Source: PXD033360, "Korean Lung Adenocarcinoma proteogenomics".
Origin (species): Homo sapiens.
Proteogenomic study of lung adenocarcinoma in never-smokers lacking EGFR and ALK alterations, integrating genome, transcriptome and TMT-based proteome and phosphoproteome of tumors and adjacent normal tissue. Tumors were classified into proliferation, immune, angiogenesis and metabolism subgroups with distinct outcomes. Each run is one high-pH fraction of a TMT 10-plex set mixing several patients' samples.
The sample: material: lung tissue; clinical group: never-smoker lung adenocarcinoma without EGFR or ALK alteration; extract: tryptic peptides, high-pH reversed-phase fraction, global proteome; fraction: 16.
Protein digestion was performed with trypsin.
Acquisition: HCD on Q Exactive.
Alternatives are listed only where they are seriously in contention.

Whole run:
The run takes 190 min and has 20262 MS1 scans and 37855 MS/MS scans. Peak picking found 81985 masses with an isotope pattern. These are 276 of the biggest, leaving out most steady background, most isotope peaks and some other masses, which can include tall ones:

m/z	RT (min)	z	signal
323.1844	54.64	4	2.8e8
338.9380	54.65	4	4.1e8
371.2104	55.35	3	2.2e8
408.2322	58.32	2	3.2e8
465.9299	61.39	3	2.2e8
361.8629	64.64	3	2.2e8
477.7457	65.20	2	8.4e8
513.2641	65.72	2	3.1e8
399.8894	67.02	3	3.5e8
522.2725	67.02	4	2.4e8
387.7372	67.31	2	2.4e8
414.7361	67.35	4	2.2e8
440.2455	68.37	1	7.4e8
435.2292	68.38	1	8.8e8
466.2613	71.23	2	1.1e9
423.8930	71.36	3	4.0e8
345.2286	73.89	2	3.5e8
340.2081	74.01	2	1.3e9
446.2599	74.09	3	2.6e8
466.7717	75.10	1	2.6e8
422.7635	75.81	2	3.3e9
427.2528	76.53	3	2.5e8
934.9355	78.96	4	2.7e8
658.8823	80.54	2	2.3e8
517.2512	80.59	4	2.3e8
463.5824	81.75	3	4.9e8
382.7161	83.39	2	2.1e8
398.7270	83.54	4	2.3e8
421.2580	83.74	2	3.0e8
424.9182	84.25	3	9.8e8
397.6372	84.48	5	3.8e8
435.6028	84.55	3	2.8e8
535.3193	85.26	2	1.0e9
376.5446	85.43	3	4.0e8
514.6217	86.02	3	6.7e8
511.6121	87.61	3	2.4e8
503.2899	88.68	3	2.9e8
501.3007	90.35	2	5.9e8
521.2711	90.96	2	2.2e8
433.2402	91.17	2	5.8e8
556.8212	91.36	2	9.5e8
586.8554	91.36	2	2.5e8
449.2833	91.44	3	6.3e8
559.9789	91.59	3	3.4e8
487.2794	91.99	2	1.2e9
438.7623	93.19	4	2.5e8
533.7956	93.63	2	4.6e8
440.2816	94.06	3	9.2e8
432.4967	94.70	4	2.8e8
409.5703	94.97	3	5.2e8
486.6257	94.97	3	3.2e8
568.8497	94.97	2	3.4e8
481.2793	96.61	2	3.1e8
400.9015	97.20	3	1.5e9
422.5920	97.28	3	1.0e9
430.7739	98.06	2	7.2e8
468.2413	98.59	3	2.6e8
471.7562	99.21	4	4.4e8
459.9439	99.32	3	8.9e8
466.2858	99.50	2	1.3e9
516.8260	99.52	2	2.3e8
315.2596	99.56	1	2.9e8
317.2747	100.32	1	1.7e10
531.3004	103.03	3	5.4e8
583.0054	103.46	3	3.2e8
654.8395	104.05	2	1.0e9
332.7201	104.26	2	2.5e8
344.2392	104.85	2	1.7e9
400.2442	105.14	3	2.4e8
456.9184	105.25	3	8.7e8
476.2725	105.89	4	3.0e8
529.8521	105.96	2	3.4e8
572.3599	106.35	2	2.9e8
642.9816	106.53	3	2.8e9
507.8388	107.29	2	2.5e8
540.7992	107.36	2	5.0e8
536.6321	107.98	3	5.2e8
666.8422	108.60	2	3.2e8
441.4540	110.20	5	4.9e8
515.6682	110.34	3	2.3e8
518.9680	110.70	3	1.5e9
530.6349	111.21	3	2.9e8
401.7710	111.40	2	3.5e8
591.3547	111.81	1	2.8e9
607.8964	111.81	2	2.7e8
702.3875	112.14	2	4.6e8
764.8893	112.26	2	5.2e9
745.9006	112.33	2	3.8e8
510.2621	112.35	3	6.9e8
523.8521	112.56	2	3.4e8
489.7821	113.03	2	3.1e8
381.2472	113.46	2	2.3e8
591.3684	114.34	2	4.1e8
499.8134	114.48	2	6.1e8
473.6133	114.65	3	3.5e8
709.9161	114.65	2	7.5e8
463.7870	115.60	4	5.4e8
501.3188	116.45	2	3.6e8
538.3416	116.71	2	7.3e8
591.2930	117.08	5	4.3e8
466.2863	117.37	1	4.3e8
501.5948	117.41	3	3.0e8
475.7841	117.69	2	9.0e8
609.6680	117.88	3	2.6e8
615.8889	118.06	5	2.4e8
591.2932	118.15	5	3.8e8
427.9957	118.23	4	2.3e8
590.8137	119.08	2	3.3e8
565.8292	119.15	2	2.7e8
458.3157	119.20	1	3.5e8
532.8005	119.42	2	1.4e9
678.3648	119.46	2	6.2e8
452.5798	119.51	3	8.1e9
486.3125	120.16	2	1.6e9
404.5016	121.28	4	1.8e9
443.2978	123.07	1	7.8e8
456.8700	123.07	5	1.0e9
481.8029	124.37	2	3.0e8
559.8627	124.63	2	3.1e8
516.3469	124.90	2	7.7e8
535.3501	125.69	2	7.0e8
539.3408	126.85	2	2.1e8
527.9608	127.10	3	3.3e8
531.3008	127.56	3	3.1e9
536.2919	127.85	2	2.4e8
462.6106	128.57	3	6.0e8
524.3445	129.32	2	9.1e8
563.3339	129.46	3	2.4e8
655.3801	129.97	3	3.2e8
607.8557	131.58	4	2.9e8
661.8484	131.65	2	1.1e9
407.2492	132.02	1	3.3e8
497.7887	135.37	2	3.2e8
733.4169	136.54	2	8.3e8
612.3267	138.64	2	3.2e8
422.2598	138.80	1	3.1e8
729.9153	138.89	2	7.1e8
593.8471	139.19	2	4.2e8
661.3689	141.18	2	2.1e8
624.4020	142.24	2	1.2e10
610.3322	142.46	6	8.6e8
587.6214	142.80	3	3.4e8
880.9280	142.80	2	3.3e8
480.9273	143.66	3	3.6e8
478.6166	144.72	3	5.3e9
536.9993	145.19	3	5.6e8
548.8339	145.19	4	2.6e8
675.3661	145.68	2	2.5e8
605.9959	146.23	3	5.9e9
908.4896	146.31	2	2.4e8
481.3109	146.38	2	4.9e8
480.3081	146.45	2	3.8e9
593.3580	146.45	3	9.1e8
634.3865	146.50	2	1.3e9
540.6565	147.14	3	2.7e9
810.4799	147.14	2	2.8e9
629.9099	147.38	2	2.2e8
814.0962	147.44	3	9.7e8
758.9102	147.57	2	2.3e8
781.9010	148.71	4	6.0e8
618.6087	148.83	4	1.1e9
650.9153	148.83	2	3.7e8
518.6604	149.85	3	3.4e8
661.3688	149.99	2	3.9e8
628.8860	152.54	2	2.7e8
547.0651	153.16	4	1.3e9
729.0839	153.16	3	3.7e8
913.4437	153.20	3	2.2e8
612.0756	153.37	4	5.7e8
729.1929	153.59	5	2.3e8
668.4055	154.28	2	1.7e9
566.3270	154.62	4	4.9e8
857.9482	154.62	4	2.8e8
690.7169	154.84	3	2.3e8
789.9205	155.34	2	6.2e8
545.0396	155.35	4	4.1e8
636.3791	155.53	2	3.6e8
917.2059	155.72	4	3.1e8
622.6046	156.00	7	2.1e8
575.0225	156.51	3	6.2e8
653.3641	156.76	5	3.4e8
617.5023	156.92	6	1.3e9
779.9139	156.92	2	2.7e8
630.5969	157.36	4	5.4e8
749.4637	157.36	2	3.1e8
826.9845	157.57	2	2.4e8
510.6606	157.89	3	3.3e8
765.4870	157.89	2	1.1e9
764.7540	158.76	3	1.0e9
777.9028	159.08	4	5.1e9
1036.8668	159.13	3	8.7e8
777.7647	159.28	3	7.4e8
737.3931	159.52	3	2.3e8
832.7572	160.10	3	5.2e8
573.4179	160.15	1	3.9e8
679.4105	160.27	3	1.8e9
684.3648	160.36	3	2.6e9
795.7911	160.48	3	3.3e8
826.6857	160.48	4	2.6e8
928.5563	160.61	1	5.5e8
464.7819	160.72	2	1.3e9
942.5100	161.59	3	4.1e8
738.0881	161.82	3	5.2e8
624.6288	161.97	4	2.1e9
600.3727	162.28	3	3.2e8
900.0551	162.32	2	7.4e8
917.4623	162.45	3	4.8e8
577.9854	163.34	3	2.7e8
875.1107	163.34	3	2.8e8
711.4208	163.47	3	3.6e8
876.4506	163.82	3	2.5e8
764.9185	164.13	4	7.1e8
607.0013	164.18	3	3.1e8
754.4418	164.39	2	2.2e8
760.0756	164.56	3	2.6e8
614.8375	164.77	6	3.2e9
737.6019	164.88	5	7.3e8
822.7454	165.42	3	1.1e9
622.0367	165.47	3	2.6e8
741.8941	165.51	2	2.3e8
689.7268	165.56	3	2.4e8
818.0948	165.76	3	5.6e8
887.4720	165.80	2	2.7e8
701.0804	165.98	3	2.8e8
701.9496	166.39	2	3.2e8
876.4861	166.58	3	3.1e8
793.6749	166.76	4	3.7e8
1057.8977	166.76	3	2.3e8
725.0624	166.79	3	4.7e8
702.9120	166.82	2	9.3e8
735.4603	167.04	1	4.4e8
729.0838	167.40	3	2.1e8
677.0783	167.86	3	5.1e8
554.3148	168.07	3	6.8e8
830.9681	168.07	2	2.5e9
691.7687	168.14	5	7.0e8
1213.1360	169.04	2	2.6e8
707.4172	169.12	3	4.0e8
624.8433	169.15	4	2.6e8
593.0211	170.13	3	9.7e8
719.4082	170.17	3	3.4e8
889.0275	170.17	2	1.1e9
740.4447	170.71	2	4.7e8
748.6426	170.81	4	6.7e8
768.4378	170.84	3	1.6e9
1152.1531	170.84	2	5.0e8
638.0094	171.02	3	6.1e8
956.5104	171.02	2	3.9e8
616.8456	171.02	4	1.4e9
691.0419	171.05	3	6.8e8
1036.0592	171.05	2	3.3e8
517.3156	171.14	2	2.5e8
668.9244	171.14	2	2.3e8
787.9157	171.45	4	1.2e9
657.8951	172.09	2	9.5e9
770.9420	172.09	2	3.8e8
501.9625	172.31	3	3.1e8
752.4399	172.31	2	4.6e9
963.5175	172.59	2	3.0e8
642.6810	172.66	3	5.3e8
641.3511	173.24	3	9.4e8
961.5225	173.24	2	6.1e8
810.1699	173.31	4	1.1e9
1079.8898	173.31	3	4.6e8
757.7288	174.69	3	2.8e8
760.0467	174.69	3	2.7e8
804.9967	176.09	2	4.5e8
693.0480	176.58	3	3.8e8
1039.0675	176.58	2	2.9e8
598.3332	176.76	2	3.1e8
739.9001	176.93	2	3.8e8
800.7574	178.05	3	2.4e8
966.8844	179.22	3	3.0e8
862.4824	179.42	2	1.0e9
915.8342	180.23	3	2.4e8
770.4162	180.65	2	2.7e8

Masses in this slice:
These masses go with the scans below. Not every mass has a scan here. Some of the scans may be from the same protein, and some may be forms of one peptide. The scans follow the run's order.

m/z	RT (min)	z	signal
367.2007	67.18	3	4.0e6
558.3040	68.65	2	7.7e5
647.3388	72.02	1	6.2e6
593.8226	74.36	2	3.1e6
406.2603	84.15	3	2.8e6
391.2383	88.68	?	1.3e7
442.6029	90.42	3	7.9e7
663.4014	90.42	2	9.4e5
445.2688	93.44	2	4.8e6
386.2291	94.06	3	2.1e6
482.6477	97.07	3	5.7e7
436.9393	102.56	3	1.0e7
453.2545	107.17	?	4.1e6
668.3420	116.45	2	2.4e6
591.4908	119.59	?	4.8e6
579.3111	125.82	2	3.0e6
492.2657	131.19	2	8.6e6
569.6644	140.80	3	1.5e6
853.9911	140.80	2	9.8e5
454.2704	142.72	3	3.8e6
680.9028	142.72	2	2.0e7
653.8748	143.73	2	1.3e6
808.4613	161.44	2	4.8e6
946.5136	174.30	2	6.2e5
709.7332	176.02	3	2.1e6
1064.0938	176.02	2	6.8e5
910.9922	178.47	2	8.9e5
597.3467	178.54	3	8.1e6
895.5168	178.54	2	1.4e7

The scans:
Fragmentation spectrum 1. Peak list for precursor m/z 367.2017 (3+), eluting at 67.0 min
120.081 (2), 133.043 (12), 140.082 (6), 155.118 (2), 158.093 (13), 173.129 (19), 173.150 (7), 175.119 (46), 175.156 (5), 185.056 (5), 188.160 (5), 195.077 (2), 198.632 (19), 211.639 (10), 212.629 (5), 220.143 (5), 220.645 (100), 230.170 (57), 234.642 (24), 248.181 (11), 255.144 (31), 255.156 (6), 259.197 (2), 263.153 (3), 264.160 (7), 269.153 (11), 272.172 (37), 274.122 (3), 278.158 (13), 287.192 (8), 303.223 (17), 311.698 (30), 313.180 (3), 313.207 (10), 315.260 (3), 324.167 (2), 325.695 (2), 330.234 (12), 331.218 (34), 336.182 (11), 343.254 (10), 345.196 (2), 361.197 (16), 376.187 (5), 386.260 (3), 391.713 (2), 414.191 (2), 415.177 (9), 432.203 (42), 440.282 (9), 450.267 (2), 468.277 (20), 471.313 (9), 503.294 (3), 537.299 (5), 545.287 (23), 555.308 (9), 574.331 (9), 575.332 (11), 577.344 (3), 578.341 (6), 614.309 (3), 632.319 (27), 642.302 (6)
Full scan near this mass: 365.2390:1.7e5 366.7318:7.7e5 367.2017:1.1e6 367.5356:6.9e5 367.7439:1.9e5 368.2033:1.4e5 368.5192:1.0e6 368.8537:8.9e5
Putative peptide: (tmt)-THSLC(cam)PR [0.99]
Protein: Apolipoprotein C-IV (APOC4, P55056)
Marked peaks:
  175.119 y1
  272.172 y2
  432.203 y3
  545.287 y4
  632.319 y5
  331.218 b1
  468.277 b2
  234.642 b2 2+
  555.308 b3
  278.158 b3 2+
  158.093 y1-NH3
  255.144 y2-NH3
  414.191 y3-H2O
  415.177 y3-NH3
  614.309 y5-H2O
  376.187 y6-H2O 2+
  450.267 b2-H2O
  537.299 b3-H2O
  269.153 b3-H2O 2+
  325.695 b4-H2O 2+
  303.223 a1
  440.282 a2
  361.197 precursor-H2O 3+
  274.122 internal-LC(cam)
  133.043 Imm-C(cam)
  230.170 tag ion

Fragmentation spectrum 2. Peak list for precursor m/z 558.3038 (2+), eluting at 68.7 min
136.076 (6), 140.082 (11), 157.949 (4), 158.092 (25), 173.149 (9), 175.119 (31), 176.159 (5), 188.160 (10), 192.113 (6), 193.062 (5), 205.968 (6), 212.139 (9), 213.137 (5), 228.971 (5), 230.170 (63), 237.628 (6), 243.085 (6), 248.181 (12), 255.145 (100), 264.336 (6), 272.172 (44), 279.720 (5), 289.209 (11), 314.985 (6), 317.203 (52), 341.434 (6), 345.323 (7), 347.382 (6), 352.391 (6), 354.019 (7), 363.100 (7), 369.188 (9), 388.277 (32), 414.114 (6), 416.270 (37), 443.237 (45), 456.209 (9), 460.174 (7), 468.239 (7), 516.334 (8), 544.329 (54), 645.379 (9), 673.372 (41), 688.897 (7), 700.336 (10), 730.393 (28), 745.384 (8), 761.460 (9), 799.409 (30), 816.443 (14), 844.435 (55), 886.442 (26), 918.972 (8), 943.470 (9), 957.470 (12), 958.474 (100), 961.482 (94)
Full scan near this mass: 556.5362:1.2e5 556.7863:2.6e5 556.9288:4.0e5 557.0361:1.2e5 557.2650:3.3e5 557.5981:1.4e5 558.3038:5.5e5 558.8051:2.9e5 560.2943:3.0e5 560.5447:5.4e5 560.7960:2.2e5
Putative peptide: (tmt)-SVQEGNPR [0.99]
Protein: Transmembrane channel-like protein 5 (TMC5, Q6UXY8)
Marked peaks:
  175.119 y1
  272.172 y2
  443.237 y4
  700.336 y6
  799.409 y7
  317.203 b1
  416.270 b2
  544.329 b3
  673.372 b4
  730.393 b5
  844.435 b6
  158.092 y1-NH3
  255.145 y2-NH3
  369.188 y3-NH3
  289.209 a1
  388.277 a2
  516.334 a3
  645.379 a4
  816.443 a6
  230.170 tag ion

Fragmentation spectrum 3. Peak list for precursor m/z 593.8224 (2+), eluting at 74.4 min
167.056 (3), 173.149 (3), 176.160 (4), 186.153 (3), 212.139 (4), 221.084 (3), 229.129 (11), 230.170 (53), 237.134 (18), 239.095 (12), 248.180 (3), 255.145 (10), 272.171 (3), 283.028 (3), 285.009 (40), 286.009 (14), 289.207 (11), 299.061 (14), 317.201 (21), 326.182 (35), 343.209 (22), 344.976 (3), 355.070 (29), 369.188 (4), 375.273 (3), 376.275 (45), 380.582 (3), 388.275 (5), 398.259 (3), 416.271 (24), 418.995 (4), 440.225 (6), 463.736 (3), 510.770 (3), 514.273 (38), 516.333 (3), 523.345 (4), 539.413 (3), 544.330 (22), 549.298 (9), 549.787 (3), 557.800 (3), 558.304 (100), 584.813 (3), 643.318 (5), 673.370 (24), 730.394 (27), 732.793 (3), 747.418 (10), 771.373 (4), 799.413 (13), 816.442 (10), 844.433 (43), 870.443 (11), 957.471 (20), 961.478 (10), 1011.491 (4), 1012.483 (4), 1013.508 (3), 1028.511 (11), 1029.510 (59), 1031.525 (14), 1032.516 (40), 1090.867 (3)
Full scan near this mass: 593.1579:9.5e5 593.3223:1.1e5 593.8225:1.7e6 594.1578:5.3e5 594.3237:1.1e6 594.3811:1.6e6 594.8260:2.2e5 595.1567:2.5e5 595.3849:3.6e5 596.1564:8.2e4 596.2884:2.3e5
Against scan 2, this peptide measures about 71.04 Da heavier. Recurring here: that scan's b1, b2, b3, b4, b5 and b6. Shifted by that mass: scan 2's y2 to 343.209 (y3 here), y4 to 514.273 (y5 here), y6 to 771.373 (y7 here), y7 to 870.443 (y8 here).
Putative peptide: (tmt)-SVQEGNPRA [0.99]
Protein: Transmembrane channel-like protein 5 (TMC5, Q6UXY8)
Marked peaks:
  343.209 y3
  229.129 y4 2+
  514.273 y5
  643.318 y6
  771.373 y7
  870.443 y8
  317.201 b1
  416.271 b2
  544.330 b3
  673.370 b4
  730.394 b5
  844.433 b6
  549.298 b8 2+
  326.182 y3-NH3
  440.225 y4-NH3
  398.259 b2-H2O
  289.207 a1
  388.275 a2
  516.333 a3
  816.442 a6
  584.813 precursor-H2O 2+
  230.170 tag ion

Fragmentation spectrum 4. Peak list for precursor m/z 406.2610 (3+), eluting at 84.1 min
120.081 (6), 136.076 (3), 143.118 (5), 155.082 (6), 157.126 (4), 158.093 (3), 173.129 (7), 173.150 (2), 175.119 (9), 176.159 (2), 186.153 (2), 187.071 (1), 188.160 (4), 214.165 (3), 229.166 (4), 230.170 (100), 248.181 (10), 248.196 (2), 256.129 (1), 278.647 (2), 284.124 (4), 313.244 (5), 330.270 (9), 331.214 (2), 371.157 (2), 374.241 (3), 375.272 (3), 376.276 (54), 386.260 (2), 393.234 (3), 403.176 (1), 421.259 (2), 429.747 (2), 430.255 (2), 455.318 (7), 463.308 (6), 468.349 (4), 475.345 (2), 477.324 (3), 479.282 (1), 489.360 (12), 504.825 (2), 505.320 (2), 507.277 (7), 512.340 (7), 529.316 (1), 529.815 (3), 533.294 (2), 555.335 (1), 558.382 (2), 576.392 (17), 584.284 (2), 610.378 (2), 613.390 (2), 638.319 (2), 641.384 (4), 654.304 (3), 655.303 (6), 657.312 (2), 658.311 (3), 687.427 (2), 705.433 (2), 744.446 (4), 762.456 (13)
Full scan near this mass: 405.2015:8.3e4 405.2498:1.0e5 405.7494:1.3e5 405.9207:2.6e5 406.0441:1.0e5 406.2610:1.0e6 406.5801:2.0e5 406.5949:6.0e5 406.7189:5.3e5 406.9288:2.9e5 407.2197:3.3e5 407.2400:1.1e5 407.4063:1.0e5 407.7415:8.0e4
Putative peptide: K(tmt)PGESLK(tmt) [0.95]
Protein: Immunoglobulin heavy variable 5-51 (IGHV5-51, A0A0C4DH38)
Marked peaks:
  376.276 y1
  489.360 y2
  576.392 y3
  705.433 y4
  762.456 y5
  430.255 y6 2+
  455.318 b2
  512.340 b3
  641.384 b4
  558.382 y3-H2O
  687.427 y4-H2O
  744.446 y5-H2O
  330.270 a1
  613.390 a4
  284.124 internal-PGE
  371.157 internal-PGES
  230.170 tag ion

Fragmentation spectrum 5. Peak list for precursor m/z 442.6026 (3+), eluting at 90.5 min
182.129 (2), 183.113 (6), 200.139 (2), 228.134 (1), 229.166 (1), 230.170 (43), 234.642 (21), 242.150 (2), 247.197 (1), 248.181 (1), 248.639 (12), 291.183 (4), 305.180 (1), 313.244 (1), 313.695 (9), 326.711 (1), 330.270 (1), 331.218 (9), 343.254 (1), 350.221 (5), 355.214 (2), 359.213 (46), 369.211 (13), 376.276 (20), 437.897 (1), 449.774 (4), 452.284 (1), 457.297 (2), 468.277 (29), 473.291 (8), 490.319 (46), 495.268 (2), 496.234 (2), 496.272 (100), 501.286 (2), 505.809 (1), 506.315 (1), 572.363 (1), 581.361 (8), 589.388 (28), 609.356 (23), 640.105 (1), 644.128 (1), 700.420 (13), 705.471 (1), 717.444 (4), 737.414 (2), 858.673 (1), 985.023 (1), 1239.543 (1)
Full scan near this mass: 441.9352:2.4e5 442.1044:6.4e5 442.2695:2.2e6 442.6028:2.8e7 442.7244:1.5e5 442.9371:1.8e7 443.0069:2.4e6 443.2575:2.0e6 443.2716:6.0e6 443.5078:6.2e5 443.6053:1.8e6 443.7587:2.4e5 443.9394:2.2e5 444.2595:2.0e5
Putative peptide: (tmt)-EHIQVNK(tmt) [0.99]
Protein: Large ribosomal subunit protein uL22 (RPL17, P18621)
Marked peaks:
  376.276 y1
  490.319 y2
  589.388 y3
  717.444 y4
  359.213 b1
  496.272 b2
  248.639 b2 2+
  609.356 b3
  305.180 b3 2+
  737.414 b4
  369.211 b4 2+
  473.291 y2-NH3
  572.363 y3-NH3
  700.420 y4-NH3
  331.218 a1
  468.277 a2
  581.361 a3
  200.139 internal-QV-CO
  228.134 internal-QV
  242.150 internal-IQ
  230.170 tag ion

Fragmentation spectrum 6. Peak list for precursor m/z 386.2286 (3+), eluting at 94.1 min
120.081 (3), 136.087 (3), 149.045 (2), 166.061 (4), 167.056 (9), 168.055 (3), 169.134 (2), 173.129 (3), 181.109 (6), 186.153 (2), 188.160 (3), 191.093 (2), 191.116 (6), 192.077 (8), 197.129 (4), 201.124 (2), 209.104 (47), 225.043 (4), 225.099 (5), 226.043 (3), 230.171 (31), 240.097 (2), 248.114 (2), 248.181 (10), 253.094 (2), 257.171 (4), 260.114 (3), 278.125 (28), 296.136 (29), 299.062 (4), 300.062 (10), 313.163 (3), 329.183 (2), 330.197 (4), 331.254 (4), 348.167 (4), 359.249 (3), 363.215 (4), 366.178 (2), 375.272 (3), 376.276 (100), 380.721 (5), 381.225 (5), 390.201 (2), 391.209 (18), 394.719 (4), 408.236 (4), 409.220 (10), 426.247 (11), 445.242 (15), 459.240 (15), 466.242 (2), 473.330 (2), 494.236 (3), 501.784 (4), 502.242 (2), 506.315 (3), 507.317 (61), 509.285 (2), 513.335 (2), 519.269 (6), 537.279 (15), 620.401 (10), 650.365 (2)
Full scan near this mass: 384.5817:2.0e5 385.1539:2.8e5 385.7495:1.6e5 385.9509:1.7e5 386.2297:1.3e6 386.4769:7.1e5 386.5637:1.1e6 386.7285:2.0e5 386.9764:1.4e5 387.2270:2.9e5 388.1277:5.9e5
Putative peptide: AHSIQIMK(tmt) [0.99]
Protein: Large ribosomal subunit protein eL20 (RPL18A, Q02543)
Marked peaks:
  376.276 y1
  507.317 y2
  620.401 y3
  209.104 b2
  296.136 b3
  409.220 b4
  537.279 b5
  650.365 b6
  391.209 b7 2+
  359.249 y1-NH3
  191.093 b2-H2O
  278.125 b3-H2O
  519.269 b5-H2O
  181.109 a2
  381.225 a4
  509.285 a5
  173.129 internal-SI-CO
  201.124 internal-SI
  225.099 internal-HS
  329.183 internal-SIQ
  466.242 internal-HSIQ
  230.171 tag ion

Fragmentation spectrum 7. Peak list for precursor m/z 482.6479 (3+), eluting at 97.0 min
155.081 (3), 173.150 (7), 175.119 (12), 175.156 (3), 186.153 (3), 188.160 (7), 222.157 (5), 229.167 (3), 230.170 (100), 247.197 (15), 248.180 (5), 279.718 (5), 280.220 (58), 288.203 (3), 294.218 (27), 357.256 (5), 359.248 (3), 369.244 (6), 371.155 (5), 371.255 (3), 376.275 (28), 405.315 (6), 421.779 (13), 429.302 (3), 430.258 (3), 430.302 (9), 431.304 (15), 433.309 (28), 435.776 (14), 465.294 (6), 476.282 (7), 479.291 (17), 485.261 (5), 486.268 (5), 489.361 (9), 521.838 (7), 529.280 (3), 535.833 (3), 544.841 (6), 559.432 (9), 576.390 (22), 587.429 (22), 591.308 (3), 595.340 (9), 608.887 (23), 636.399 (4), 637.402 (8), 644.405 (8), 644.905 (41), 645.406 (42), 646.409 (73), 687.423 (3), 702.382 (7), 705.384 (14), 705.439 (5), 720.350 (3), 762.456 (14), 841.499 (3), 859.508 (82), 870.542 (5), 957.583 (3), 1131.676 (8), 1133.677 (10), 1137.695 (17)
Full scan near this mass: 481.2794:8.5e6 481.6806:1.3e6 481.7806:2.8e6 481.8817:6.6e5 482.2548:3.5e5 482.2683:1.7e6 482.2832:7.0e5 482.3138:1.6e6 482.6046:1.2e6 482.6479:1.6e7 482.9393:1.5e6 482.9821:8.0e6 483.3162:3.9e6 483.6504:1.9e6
Relative to scan 4, this peptide measures about 229.16 Da heavier. Recurring here: scan 4's y1, y2, y3, y4, y5 and y6 2+. Moved by the same mass: scan 4's b4 to 870.542.
Putative peptide: (tmt)-K(tmt)PGESLK(tmt) [0.99]
Protein: Immunoglobulin heavy variable 5-51 (IGHV5-51, A0A0C4DH38)
Marked peaks:
  376.275 y1
  489.361 y2
  576.390 y3
  705.439 y4
  762.456 y5
  859.508 y6
  430.258 y6 2+
  587.429 b1
  294.218 b1 2+
  371.255 b3 2+
  870.542 b4
  435.776 b4 2+
  957.583 b5
  479.291 b5 2+
  535.833 b6 2+
  359.248 y1-NH3
  687.423 y4-H2O
  841.499 y6-H2O
  559.432 a1
  371.155 internal-PGES
  230.170 tag ion

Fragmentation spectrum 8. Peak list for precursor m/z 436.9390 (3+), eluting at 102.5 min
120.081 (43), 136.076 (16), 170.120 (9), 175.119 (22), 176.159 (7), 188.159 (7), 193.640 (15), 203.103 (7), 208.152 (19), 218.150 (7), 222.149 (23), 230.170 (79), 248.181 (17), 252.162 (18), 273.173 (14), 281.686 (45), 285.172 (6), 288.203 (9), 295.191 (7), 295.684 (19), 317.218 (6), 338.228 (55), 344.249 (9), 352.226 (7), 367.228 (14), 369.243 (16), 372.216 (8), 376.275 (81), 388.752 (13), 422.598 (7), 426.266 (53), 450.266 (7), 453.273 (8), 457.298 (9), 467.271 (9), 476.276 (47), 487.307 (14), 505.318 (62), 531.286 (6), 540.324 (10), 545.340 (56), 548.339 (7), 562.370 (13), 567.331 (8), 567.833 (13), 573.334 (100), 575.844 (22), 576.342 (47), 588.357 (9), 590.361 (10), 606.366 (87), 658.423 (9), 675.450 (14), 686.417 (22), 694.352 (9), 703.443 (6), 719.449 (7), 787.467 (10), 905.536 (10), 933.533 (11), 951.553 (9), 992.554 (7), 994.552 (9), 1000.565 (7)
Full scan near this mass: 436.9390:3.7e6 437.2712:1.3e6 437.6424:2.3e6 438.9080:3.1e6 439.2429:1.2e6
Putative peptide: (tmt)-RGFITEK(tmt) [0.99]
Protein: Sulfotransferase 1B1 (SULT1B1, O43704)
Marked peaks:
  376.275 y1
  505.318 y2
  606.366 y3
  719.449 y4
  193.640 b1 2+
  222.149 b2 2+
  590.361 b3
  295.684 b3 2+
  703.443 b4
  352.226 b4 2+
  933.533 b6
  467.271 b6 2+
  487.307 y2-H2O
  588.357 y3-H2O
  905.536 y6-H2O
  453.273 y6-H2O 2+
  426.266 b2-NH3
  573.334 b3-NH3
  686.417 b4-NH3
  787.467 b5-NH3
  562.370 a3
  675.450 a4
  120.081 Imm-F
  230.170 tag ion

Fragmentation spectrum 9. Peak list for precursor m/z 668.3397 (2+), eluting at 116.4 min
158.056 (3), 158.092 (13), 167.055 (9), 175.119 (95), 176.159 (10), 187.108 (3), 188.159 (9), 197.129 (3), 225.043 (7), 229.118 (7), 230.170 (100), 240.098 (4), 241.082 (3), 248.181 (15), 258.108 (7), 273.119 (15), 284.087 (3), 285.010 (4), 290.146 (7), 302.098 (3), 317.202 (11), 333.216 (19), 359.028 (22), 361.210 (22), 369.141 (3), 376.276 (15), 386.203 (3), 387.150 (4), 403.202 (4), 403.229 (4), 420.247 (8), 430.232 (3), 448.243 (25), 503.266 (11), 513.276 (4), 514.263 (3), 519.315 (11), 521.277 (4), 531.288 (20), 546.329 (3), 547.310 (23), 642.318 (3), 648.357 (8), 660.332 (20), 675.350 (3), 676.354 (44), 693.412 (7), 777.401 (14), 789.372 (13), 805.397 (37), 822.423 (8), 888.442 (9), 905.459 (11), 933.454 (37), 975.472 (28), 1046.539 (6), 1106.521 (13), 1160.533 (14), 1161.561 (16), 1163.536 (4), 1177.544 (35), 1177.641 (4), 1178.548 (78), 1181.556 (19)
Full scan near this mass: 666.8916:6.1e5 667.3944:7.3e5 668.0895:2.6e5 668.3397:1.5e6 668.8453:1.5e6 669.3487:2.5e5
Putative peptide: (tmt)-MSVEEQIDR [0.99]
Protein: Pleckstrin homology domain-containing family A member 6 (PLEKHA6, Q9Y2H5)
Marked peaks:
  175.119 y1
  290.146 y2
  403.229 y3
  531.288 y4
  660.332 y5
  789.372 y6
  888.442 y7
  975.472 y8
  361.210 b1
  448.243 b2
  547.310 b3
  676.354 b4
  805.397 b5
  933.454 b6
  1046.539 b7
  1161.561 b8
  158.092 y1-NH3
  273.119 y2-NH3
  386.203 y3-NH3
  513.276 y4-H2O
  514.263 y4-NH3
  642.318 y5-H2O
  430.232 b2-H2O
  333.216 a1
  420.247 a2
  519.315 a3
  648.357 a4
  777.401 a5
  905.459 a6
  187.108 internal-SV
  229.118 internal-VE
  240.098 internal-EQ-H2O
  258.108 internal-EQ
  369.141 internal-EEQ-H2O
  387.150 internal-EEQ
  230.170 tag ion

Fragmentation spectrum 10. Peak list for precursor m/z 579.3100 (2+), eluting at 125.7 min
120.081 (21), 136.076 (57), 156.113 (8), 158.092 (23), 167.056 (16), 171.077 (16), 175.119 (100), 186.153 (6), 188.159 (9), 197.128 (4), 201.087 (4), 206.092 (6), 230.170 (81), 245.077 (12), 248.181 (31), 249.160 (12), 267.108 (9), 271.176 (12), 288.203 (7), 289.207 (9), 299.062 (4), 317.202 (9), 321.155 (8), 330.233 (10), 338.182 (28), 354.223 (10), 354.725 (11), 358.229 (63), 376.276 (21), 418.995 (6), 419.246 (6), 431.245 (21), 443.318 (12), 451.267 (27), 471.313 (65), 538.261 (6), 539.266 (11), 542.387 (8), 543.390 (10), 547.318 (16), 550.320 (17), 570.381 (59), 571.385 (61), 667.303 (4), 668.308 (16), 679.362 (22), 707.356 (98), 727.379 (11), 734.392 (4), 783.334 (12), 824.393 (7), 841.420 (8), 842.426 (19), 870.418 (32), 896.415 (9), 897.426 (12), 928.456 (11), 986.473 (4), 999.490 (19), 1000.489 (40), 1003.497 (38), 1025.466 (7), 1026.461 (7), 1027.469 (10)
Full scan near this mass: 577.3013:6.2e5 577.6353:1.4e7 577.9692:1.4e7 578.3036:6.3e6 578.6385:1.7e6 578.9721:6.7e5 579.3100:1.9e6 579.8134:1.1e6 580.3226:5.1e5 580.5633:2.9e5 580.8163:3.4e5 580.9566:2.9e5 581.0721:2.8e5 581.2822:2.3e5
Putative peptide: (tmt)-SNFEYLR [0.98]
Protein: CCR4-NOT transcription complex subunit 10 (CNOT10, Q9H9A5)
Marked peaks:
  175.119 y1
  288.203 y2
  451.267 y3
  727.379 y5
  841.420 y6
  317.202 b1
  431.245 b2
  707.356 b4
  870.418 b5
  158.092 y1-NH3
  271.176 y2-NH3
  824.393 y6-NH3
  289.207 a1
  550.320 a3
  679.362 a4
  842.426 a5
  120.081 Imm-F
  136.076 Imm-Y
  230.170 tag ion

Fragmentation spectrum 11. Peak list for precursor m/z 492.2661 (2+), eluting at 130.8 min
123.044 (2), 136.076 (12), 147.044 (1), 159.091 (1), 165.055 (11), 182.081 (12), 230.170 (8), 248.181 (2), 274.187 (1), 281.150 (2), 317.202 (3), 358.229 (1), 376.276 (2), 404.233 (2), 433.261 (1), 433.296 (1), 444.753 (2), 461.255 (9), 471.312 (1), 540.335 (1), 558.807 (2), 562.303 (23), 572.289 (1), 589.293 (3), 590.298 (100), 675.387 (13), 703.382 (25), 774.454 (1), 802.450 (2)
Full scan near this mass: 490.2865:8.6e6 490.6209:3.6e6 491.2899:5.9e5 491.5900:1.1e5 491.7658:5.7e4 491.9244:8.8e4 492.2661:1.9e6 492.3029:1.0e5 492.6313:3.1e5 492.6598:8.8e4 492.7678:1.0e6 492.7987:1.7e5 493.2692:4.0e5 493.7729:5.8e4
Putative peptide: (tmt)-SSGEIVY [0.99]
Protein: Large ribosomal subunit protein eL20 (RPL18A, Q02543)
Marked peaks:
  182.081 y1
  281.150 y2
  317.202 b1
  404.233 b2
  461.255 b3
  590.298 b4
  703.382 b5
  802.450 b6
  572.289 b4-H2O
  433.261 a3
  562.303 a4
  675.387 a5
  774.454 a6
  136.076 Imm-Y
  230.170 tag ion

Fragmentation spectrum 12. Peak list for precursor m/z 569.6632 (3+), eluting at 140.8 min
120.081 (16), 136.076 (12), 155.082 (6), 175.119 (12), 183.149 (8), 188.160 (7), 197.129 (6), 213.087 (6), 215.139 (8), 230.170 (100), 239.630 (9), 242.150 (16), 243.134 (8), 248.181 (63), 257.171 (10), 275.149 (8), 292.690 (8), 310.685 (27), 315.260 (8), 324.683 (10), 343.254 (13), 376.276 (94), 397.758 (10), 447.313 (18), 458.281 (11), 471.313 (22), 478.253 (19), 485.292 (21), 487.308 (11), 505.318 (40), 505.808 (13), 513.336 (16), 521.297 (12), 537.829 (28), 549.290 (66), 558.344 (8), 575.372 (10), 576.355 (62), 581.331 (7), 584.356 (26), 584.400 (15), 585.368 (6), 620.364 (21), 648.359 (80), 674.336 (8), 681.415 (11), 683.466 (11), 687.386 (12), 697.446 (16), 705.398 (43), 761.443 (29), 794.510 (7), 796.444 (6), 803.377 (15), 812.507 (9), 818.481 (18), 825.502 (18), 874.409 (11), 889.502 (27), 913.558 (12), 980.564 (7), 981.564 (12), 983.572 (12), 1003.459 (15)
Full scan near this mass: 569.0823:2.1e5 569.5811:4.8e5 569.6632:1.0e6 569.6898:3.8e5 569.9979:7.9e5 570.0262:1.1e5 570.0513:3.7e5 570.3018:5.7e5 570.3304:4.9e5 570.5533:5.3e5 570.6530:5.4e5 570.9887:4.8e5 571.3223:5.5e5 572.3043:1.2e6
Putative peptide: (tmt)-TM(ox)AVLQIEAEK(tmt) [0.99]
Protein: NADH dehydrogenase [ubiquinone] 1 beta subcomplex subunit 5, mitochondrial (NDUFB5, O43674)
Marked peaks:
  376.276 y1
  505.318 y2
  576.355 y3
  705.398 y4
  818.481 y5
  478.253 b2
  549.290 b3
  648.359 b4
  761.443 b5
  889.502 b6
  487.308 y2-H2O
  558.344 y3-H2O
  687.386 y4-H2O
  485.292 b3-CH4SO
  584.356 b4-CH4SO
  697.446 b5-CH4SO
  825.502 b6-CH4SO
  521.297 a3
  620.364 a4
  215.139 internal-IE-CO
  242.150 internal-LQ
  243.134 internal-IE
  230.170 tag ion

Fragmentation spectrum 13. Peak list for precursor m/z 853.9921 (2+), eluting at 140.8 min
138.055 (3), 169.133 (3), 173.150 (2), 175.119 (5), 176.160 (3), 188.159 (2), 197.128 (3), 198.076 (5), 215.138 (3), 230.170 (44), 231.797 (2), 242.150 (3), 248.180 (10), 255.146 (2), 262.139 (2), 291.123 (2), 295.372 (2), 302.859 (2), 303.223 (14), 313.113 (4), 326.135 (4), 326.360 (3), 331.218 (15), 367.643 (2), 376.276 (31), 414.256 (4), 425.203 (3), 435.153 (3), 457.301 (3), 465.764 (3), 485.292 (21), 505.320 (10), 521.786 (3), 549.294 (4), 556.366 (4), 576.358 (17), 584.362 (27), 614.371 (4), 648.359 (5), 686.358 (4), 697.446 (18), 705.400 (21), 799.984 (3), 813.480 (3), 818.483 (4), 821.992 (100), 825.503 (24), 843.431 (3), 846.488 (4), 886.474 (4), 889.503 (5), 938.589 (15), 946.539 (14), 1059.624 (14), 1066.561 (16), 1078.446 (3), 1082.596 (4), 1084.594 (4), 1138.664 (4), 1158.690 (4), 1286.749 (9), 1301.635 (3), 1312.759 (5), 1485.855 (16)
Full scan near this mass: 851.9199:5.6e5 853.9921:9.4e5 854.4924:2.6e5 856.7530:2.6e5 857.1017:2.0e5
Same neutral mass as scan 12, at another charge and at about the same time. Recurring here: that scan's b3, b4, b6, y1, y2, y3, y4 and y5.
Putative peptide: (tmt)-TM(ox)AVLQIEAEK(tmt) [0.99]
Protein: NADH dehydrogenase [ubiquinone] 1 beta subcomplex subunit 5, mitochondrial (NDUFB5, O43674)
Marked peaks:
  376.276 y1
  505.320 y2
  576.358 y3
  705.400 y4
  818.483 y5
  946.539 y6
  1059.624 y7
  1158.690 y8
  331.218 b1
  549.294 b3
  648.359 b4
  889.503 b6
  414.256 b2-CH4SO
  485.292 b3-CH4SO
  584.362 b4-CH4SO
  697.446 b5-CH4SO
  825.503 b6-CH4SO
  938.589 b7-CH4SO
  1138.664 b9-CH4SO
  303.223 a1
  821.992 precursor-CH4SO 2+
  230.170 tag ion

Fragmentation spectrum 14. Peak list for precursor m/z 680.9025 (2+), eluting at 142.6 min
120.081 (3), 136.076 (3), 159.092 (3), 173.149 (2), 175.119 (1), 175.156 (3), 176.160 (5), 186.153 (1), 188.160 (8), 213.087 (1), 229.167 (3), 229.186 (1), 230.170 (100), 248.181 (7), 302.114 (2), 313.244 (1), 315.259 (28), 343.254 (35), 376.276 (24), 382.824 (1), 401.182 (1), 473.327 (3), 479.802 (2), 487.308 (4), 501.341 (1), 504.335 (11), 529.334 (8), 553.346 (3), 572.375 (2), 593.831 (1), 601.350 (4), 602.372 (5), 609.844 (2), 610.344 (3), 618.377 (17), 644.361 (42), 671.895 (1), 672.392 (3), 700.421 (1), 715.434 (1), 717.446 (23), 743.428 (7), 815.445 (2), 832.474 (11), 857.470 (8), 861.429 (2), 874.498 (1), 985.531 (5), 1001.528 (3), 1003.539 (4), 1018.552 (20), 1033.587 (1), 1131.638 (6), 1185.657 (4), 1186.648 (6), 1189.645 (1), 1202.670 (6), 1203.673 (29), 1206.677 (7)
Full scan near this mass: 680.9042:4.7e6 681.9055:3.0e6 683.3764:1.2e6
Putative peptide: (tmt)-IWDVNQK(tmt) [0.99]
Protein: Interleukin-1 receptor antagonist protein (IL1RN, P18510)
Marked peaks:
  376.276 y1
  504.335 y2
  618.377 y3
  717.446 y4
  832.474 y5
  1018.552 y6
  343.254 b1
  529.334 b2
  644.361 b3
  743.428 b4
  857.470 b5
  985.531 b6
  487.308 y2-NH3
  601.350 y3-NH3
  700.421 y4-NH3
  815.445 y5-NH3
  1001.528 y6-NH3
  315.259 a1
  501.341 a2
  715.434 a4
  671.895 precursor-H2O 2+
  672.392 precursor-NH3 2+
  302.114 internal-WD
  401.182 internal-WDV
  159.092 Imm-W
  230.170 tag ion

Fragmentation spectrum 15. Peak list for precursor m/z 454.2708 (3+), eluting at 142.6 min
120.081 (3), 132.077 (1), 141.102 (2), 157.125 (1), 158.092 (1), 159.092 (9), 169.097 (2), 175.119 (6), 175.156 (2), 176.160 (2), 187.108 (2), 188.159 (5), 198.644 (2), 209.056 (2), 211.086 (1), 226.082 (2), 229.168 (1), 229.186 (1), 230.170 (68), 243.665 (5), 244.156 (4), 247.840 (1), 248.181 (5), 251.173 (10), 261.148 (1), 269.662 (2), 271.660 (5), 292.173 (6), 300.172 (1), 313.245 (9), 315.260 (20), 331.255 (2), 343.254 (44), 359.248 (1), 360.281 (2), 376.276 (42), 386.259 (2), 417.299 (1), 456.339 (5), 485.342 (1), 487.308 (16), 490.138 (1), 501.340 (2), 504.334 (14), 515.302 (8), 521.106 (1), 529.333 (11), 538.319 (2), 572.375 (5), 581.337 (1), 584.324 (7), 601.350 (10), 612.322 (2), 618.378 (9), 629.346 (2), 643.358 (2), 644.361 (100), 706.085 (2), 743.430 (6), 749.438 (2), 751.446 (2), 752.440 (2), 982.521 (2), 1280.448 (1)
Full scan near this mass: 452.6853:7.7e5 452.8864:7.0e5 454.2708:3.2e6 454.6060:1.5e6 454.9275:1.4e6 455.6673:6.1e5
Same neutral mass as scan 14, at another charge and at about the same time. Recurring here: scan 14's b1, b2, b3, b4, y1, y2 and y3.
Putative peptide: (tmt)-IWDVNQK(tmt) [0.99]
Protein: Interleukin-1 receptor antagonist protein (IL1RN, P18510)
Marked peaks:
  376.276 y1
  504.334 y2
  618.378 y3
  343.254 b1
  529.333 b2
  644.361 b3
  743.430 b4
  359.248 y1-NH3
  487.308 y2-NH3
  244.156 y2-NH3 2+
  601.350 y3-NH3
  315.260 a1
  501.340 a2
  159.092 Imm-W
  230.170 tag ion

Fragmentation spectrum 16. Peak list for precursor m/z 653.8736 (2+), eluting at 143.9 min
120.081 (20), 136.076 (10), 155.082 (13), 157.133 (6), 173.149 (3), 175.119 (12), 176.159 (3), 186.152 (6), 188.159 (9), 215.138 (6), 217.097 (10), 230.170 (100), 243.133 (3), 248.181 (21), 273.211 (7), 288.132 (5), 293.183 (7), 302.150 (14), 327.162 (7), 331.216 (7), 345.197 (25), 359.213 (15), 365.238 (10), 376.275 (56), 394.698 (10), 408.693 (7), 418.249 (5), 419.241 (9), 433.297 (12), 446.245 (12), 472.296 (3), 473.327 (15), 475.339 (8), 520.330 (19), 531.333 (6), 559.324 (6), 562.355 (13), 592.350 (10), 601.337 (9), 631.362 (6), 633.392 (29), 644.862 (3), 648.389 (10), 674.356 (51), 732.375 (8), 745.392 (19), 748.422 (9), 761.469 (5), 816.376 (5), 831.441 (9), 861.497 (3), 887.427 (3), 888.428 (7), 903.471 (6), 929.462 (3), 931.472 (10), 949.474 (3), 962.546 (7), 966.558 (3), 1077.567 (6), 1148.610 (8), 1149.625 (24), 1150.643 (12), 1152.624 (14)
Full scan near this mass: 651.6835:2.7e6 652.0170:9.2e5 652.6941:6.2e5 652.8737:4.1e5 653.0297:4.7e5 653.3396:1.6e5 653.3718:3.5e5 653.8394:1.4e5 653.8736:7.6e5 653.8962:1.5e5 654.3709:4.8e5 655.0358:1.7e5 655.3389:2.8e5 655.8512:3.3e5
Putative peptide: (tmt)-DTLDAWK(tmt) [0.99]
Protein: DnaJ homolog subfamily C member 13 (DNAJC13, O75165)
Marked peaks:
  376.275 y1
  562.355 y2
  633.392 y3
  748.422 y4
  861.497 y5
  962.546 y6
  345.197 b1
  446.245 b2
  559.324 b3
  674.356 b4
  745.392 b5
  931.472 b6
  418.249 a2
  531.333 a3
  903.471 a6
  230.170 tag ion

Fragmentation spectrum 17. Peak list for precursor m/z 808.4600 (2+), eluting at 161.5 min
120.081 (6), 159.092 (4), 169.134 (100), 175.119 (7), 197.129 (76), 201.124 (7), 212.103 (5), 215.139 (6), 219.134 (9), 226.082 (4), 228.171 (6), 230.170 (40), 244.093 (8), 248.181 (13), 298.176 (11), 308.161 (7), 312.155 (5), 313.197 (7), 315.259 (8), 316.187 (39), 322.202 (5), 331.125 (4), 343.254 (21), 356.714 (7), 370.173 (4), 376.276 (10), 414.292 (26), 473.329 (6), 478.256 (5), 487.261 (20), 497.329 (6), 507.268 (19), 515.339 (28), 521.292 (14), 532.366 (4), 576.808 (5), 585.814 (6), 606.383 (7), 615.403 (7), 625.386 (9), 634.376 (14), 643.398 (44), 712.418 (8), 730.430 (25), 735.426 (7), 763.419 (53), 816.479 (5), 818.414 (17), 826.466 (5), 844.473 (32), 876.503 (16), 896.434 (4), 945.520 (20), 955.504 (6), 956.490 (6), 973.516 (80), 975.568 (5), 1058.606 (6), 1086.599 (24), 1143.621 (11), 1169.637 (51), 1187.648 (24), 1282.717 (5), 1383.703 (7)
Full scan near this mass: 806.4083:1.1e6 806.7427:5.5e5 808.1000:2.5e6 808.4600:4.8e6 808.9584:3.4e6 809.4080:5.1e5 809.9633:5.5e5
Putative peptide: (tmt)-LATQSNEITIPVT [0.99]
Protein: Heat shock protein beta-1 (HSPB1, P04792)
Marked peaks:
  219.134 y2
  316.187 y3
  343.254 b1
  414.292 b2
  515.339 b3
  643.398 b4
  730.430 b5
  844.473 b6
  973.516 b7
  1086.599 b8
  1187.648 b9
  201.124 y2-H2O
  298.176 y3-H2O
  497.329 b3-H2O
  625.386 b4-H2O
  712.418 b5-H2O
  826.466 b6-H2O
  955.504 b7-H2O
  956.490 b7-NH3
  1169.637 b9-H2O
  1282.717 b10-H2O
  315.259 a1
  615.403 a4
  816.479 a6
  945.520 a7
  1058.606 a8
  169.134 internal-PV-CO
  197.129 internal-PV
  215.139 internal-IT
  226.082 internal-NE-H2O
  244.093 internal-NE
  331.125 internal-SNE
  230.170 tag ion

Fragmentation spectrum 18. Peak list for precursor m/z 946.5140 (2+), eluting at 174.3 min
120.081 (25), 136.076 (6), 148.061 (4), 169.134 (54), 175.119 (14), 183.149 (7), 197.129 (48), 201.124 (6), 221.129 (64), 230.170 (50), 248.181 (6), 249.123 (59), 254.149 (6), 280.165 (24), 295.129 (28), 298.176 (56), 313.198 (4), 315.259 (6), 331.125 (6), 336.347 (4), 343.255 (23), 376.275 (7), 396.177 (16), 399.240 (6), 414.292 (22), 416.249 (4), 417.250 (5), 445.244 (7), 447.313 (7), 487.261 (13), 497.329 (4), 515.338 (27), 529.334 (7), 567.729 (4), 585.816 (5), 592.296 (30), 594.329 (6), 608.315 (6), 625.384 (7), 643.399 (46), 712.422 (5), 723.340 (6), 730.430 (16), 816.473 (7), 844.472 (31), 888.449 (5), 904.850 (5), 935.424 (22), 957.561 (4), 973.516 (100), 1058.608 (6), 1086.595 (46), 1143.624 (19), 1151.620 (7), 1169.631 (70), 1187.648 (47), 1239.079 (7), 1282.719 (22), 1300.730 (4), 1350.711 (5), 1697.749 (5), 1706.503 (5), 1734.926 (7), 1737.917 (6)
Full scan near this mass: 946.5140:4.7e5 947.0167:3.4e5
Relative to scan 17, the neutral mass is about 276.11 Da heavier. Shared peaks include scan 17's b2, b3, b4, b5, b6, b7, b8 and b9. Moved by the same mass: scan 17's y3 to 592.296 (y5 here).
Putative peptide: (tmt)-LATQSNEITIPVTFE [0.99]
Protein: Heat shock protein beta-1 (HSPB1, P04792)
Marked peaks:
  148.061 y1
  295.129 y2
  396.177 y3
  592.296 y5
  343.255 b1
  414.292 b2
  515.338 b3
  643.399 b4
  730.430 b5
  844.472 b6
  973.516 b7
  1086.595 b8
  1187.648 b9
  1300.730 b10
  497.329 b3-H2O
  625.384 b4-H2O
  712.422 b5-H2O
  1169.631 b9-H2O
  1282.719 b10-H2O
  315.259 a1
  816.473 a6
  1058.608 a8
  169.134 internal-PV-CO
  197.129 internal-PV
  201.124 internal-VT
  221.129 internal-TF-CO
  249.123 internal-TF
  280.165 internal-PVT-H2O
  298.176 internal-PVT
  331.125 internal-SNE
  445.244 internal-PVTF
  120.081 Imm-F
  230.170 tag ion

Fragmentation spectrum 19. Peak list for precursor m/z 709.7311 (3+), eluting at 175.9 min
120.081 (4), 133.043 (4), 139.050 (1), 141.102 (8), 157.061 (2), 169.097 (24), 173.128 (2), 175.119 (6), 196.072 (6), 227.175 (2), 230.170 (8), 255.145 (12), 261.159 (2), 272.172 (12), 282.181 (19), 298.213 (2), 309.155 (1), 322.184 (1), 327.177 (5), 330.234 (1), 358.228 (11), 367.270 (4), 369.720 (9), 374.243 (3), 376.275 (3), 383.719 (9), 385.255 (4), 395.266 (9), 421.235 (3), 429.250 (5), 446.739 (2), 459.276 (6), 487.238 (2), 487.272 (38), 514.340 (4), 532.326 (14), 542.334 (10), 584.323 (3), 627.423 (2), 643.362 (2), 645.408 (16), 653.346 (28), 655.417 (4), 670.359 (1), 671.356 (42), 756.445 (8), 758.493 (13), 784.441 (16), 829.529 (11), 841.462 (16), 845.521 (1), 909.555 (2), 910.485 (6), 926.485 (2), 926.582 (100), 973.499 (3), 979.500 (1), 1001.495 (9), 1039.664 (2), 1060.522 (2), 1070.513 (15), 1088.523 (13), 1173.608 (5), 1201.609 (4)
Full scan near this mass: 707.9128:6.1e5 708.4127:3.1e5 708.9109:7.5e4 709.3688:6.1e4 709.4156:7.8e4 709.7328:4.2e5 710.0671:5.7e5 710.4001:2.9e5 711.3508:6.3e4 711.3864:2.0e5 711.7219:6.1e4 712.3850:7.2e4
Putative peptide: (tmt)-QEPSLGC(cam)SIPAILFLPR [0.99]
Protein: C-C motif chemokine 21 (CCL21, O00585)
Marked peaks:
  175.119 y1
  272.172 y2
  385.255 y3
  532.326 y4
  645.408 y5
  758.493 y6
  829.529 y7
  926.582 y8
  1039.664 y9
  358.228 b1
  487.272 b2
  584.323 b3
  671.356 b4
  784.441 b5
  841.462 b6
  1001.495 b7
  1088.523 b8
  1201.609 b9
  255.145 y2-NH3
  909.555 y8-NH3
  653.346 b4-H2O
  1070.513 b8-H2O
  330.234 a1
  459.276 a2
  643.362 a4
  756.445 a5
  973.499 a7
  1173.608 a9
  141.102 internal-PA-CO
  169.097 internal-PA
  227.175 internal-IL
  261.159 internal-LF
  282.181 internal-IPA
  298.213 internal-AIL
  374.243 internal-ILF
  395.266 internal-IPAI
  542.334 internal-PAILF
  655.417 internal-PAILFL
  120.081 Imm-F
  133.043 Imm-C(cam)
  230.170 tag ion

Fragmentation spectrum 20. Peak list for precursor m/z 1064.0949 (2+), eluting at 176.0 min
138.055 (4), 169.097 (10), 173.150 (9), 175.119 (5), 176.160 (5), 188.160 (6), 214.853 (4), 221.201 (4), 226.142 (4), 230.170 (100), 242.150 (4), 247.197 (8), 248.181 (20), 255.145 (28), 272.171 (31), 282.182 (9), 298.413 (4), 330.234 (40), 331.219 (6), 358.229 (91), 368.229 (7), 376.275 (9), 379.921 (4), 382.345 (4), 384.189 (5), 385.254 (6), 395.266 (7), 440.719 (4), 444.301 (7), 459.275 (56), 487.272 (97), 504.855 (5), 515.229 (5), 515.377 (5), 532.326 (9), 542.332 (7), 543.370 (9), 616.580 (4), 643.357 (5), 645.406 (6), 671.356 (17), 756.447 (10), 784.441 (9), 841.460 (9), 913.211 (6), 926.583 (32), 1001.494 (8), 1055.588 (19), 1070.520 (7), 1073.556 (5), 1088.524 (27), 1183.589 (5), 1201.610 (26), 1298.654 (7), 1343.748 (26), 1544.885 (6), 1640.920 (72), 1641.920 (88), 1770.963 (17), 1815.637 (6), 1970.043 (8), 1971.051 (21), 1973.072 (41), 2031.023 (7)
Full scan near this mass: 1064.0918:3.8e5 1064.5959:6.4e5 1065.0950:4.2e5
The same neutral mass as scan 19, at another charge and at about the same time. Recurring here: scan 19's b8, b9, y1, y2, y3, y4, y5 and y8.
Putative peptide: (tmt)-QEPSLGC(cam)SIPAILFLPR [0.99]
Protein: C-C motif chemokine 21 (CCL21, O00585)
Marked peaks:
  175.119 y1
  272.171 y2
  385.254 y3
  532.326 y4
  645.406 y5
  926.583 y8
  1343.748 y12
  1640.920 y15
  358.229 b1
  487.272 b2
  671.356 b4
  784.441 b5
  841.460 b6
  1001.494 b7
  1088.524 b8
  1201.610 b9
  1298.654 b10
  255.145 y2-NH3
  368.229 y3-NH3
  1070.520 b8-H2O
  1183.589 b9-H2O
  330.234 a1
  459.275 a2
  643.357 a4
  756.447 a5
  1055.588 precursor-NH3 2+
  169.097 internal-PA
  282.182 internal-IPA
  395.266 internal-IPAI
  515.229 internal-PSLGC(cam)
  542.332 internal-PAILF
  230.170 tag ion
  1641.920 y15 13C

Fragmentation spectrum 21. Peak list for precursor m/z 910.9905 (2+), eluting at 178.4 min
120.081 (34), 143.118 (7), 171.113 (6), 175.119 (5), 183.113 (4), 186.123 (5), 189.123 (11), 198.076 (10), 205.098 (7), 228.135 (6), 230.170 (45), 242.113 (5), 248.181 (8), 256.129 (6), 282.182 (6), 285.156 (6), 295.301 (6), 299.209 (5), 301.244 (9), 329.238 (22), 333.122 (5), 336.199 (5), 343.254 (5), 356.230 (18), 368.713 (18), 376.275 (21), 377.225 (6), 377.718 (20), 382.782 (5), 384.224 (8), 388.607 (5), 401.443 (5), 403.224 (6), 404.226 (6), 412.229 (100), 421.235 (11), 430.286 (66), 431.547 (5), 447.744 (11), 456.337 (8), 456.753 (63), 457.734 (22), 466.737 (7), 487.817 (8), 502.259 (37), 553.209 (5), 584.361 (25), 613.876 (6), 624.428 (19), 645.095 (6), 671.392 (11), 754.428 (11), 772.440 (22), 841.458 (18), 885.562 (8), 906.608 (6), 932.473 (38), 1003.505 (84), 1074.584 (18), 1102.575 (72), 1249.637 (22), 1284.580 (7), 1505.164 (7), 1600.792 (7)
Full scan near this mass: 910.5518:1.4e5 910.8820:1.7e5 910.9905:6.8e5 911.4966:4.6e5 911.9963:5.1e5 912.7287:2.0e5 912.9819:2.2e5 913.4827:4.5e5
Putative peptide: (tmt)-VTPGSTC(cam)AVFGLGGVGL [0.99]
Protein: Alcohol dehydrogenase 1A (ADH1A, P07327) (or a close relative)
Marked peaks:
  189.123 y2
  329.238 b1
  430.286 b2
  584.361 b4
  671.392 b5
  772.440 b6
  932.473 b7
  1003.505 b8
  1102.575 b9
  1249.637 b10
  171.113 y2-H2O
  754.428 b6-H2O
  301.244 a1
  1074.584 a9
  228.135 internal-GLG
  242.113 internal-PGS
  256.129 internal-TPG
  285.156 internal-GLGG
  333.122 internal-TC(cam)A
  120.081 Imm-F
  230.170 tag ion

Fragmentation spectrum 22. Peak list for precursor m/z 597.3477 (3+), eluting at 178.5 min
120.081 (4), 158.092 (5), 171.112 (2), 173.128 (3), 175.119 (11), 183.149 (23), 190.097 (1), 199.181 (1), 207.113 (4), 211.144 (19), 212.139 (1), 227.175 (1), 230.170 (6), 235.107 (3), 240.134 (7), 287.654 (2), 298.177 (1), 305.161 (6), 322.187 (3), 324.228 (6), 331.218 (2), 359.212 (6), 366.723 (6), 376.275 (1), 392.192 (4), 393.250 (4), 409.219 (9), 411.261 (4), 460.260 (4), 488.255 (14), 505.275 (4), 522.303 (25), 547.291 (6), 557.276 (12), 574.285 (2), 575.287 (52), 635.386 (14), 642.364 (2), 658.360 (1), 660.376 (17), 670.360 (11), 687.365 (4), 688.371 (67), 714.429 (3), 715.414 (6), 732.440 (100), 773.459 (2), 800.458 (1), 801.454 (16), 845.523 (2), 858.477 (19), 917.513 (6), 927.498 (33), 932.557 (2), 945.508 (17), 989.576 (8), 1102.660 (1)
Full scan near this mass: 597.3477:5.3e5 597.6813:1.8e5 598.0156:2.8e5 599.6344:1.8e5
Putative peptide: (tmt)-EESILGSIPLLSFR [0.99]
Protein: Pleckstrin homology domain-containing family A member 6 (PLEKHA6, Q9Y2H5)
Marked peaks:
  175.119 y1
  322.187 y2
  409.219 y3
  522.303 y4
  635.386 y5
  732.440 y6
  366.723 y6 2+
  845.523 y7
  932.557 y8
  989.576 y9
  1102.660 y10
  359.212 b1
  488.255 b2
  575.287 b3
  688.371 b4
  801.454 b5
  858.477 b6
  945.508 b7
  158.092 y1-NH3
  305.161 y2-NH3
  392.192 y3-NH3
  505.275 y4-NH3
  714.429 y6-H2O
  715.414 y6-NH3
  557.276 b3-H2O
  670.360 b4-H2O
  927.498 b7-H2O
  331.218 a1
  460.260 a2
  547.291 a3
  660.376 a4
  773.459 a5
  917.513 a7
  171.112 internal-LG
  183.149 internal-IP-CO
  199.181 internal-IL-CO
  207.113 internal-SF-CO
  211.144 internal-IP
  227.175 internal-IL
  235.107 internal-SF
  298.177 internal-SIP
  324.228 internal-IPL
  411.261 internal-SIPL
  120.081 Imm-F
  230.170 tag ion

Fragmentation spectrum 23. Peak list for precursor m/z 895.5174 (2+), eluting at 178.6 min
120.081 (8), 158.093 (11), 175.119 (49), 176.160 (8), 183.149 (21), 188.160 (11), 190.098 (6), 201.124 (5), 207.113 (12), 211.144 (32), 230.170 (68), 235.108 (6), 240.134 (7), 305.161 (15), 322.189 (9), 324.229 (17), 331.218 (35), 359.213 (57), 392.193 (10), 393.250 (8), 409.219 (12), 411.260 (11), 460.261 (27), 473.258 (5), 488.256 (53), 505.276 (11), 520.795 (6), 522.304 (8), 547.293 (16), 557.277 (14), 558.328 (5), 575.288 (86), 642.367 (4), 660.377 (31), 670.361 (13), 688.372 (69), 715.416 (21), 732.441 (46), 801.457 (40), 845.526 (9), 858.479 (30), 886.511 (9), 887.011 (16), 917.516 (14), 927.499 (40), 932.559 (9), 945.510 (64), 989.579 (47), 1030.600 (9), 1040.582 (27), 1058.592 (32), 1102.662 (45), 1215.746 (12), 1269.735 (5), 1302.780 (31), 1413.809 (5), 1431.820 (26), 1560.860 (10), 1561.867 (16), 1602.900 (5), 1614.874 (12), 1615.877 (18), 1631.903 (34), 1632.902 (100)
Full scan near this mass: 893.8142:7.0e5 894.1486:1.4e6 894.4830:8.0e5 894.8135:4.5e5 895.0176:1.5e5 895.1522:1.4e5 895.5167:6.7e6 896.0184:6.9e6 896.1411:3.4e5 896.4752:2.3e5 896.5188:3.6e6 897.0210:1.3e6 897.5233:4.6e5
The same neutral mass as scan 22, at another charge and at about the same time. Shared peaks include that scan's y2, y3, y4, y6, y7, y8, y9 and y10.
Putative peptide: (tmt)-EESILGSIPLLSFR [0.99]
Protein: Pleckstrin homology domain-containing family A member 6 (PLEKHA6, Q9Y2H5)
Marked peaks:
  175.119 y1
  322.189 y2
  409.219 y3
  522.304 y4
  732.441 y6
  845.526 y7
  932.559 y8
  989.579 y9
  1102.662 y10
  1215.746 y11
  1302.780 y12
  1431.820 y13
  359.213 b1
  488.256 b2
  575.288 b3
  688.372 b4
  801.457 b5
  858.479 b6
  945.510 b7
  1058.592 b8
  158.093 y1-NH3
  305.161 y2-NH3
  392.193 y3-NH3
  505.276 y4-NH3
  715.416 y6-NH3
  1413.809 y13-H2O
  557.277 b3-H2O
  670.361 b4-H2O
  927.499 b7-H2O
  1040.582 b8-H2O
  331.218 a1
  460.261 a2
  547.293 a3
  660.377 a4
  917.516 a7
  1030.600 a8
  886.511 precursor-H2O 2+
  887.011 precursor-NH3 2+
  183.149 internal-IP-CO
  201.124 internal-SI
  207.113 internal-SF-CO
  211.144 internal-IP
  235.108 internal-SF
  324.229 internal-IPL
  411.260 internal-SIPL
  558.328 internal-PLLSF
  120.081 Imm-F
  230.170 tag ion

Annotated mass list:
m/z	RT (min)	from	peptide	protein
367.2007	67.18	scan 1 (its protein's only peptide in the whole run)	(tmt)-THSLC(cam)PR	APOC4 (rests on one peptide)
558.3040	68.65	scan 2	(tmt)-SVQEGNPR	TMC5
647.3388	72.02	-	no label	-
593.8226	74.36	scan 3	(tmt)-SVQEGNPRA	TMC5
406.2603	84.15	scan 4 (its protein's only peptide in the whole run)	K(tmt)PGESLK(tmt)	IGHV5-51 (rests on one peptide)
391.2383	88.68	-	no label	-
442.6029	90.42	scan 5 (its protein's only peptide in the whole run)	(tmt)-EHIQVNK(tmt)	RPL17 (rests on one peptide)
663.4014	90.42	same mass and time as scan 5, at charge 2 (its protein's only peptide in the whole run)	(tmt)-EHIQVNK(tmt)	RPL17 (rests on one peptide)
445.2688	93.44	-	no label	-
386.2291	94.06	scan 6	AHSIQIMK(tmt)	RPL18A
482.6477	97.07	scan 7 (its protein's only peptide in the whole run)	(tmt)-K(tmt)PGESLK(tmt)	IGHV5-51 (rests on one peptide)
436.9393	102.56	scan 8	(tmt)-RGFITEK(tmt)	SULT1B1
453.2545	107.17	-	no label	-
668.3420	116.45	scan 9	(tmt)-MSVEEQIDR	PLEKHA6
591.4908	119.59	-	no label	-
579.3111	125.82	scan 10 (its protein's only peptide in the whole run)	(tmt)-SNFEYLR	CNOT10 (rests on one peptide)
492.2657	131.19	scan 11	(tmt)-SSGEIVY	RPL18A
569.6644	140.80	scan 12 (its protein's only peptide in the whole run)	(tmt)-TM(ox)AVLQIEAEK(tmt)	NDUFB5 (rests on one peptide)
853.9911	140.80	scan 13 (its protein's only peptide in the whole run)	(tmt)-TM(ox)AVLQIEAEK(tmt)	NDUFB5 (rests on one peptide)
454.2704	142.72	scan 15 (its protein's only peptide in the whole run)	(tmt)-IWDVNQK(tmt)	IL1RN (rests on one peptide)
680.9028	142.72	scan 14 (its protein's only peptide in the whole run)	(tmt)-IWDVNQK(tmt)	IL1RN (rests on one peptide)
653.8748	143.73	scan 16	(tmt)-DTLDAWK(tmt)	DNAJC13
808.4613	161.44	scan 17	(tmt)-LATQSNEITIPVT	HSPB1
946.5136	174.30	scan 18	(tmt)-LATQSNEITIPVTFE	HSPB1
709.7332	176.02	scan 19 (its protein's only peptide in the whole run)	(tmt)-QEPSLGC(cam)SIPAILFLPR	CCL21 (rests on one peptide)
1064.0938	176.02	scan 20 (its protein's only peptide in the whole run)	(tmt)-QEPSLGC(cam)SIPAILFLPR	CCL21 (rests on one peptide)
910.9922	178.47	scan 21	(tmt)-VTPGSTC(cam)AVFGLGGVGL	ADH1A (or a close relative)
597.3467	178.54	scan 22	(tmt)-EESILGSIPLLSFR	PLEKHA6
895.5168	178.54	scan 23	(tmt)-EESILGSIPLLSFR	PLEKHA6

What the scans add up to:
- Scans 2 and 3: 2 peptides of Transmembrane channel-like protein 5 (TMC5, Q6UXY8). These scans cover residues 998-1006 of its 1006 residues.
- Scans 6 and 11: 2 peptides of Large ribosomal subunit protein eL20 (RPL18A, Q02543). These scans cover residues 57-63 and 121-128 of its 176 residues.
- Scans 9, 22 and 23: 2 peptides of Pleckstrin homology domain-containing family A member 6 (PLEKHA6, Q9Y2H5). These scans cover residues 97-110 and 819-827 of its 1048 residues.
- Scans 17 and 18: 2 peptides of Heat shock protein beta-1 (HSPB1, P04792). These scans cover residues 172-186 of its 205 residues.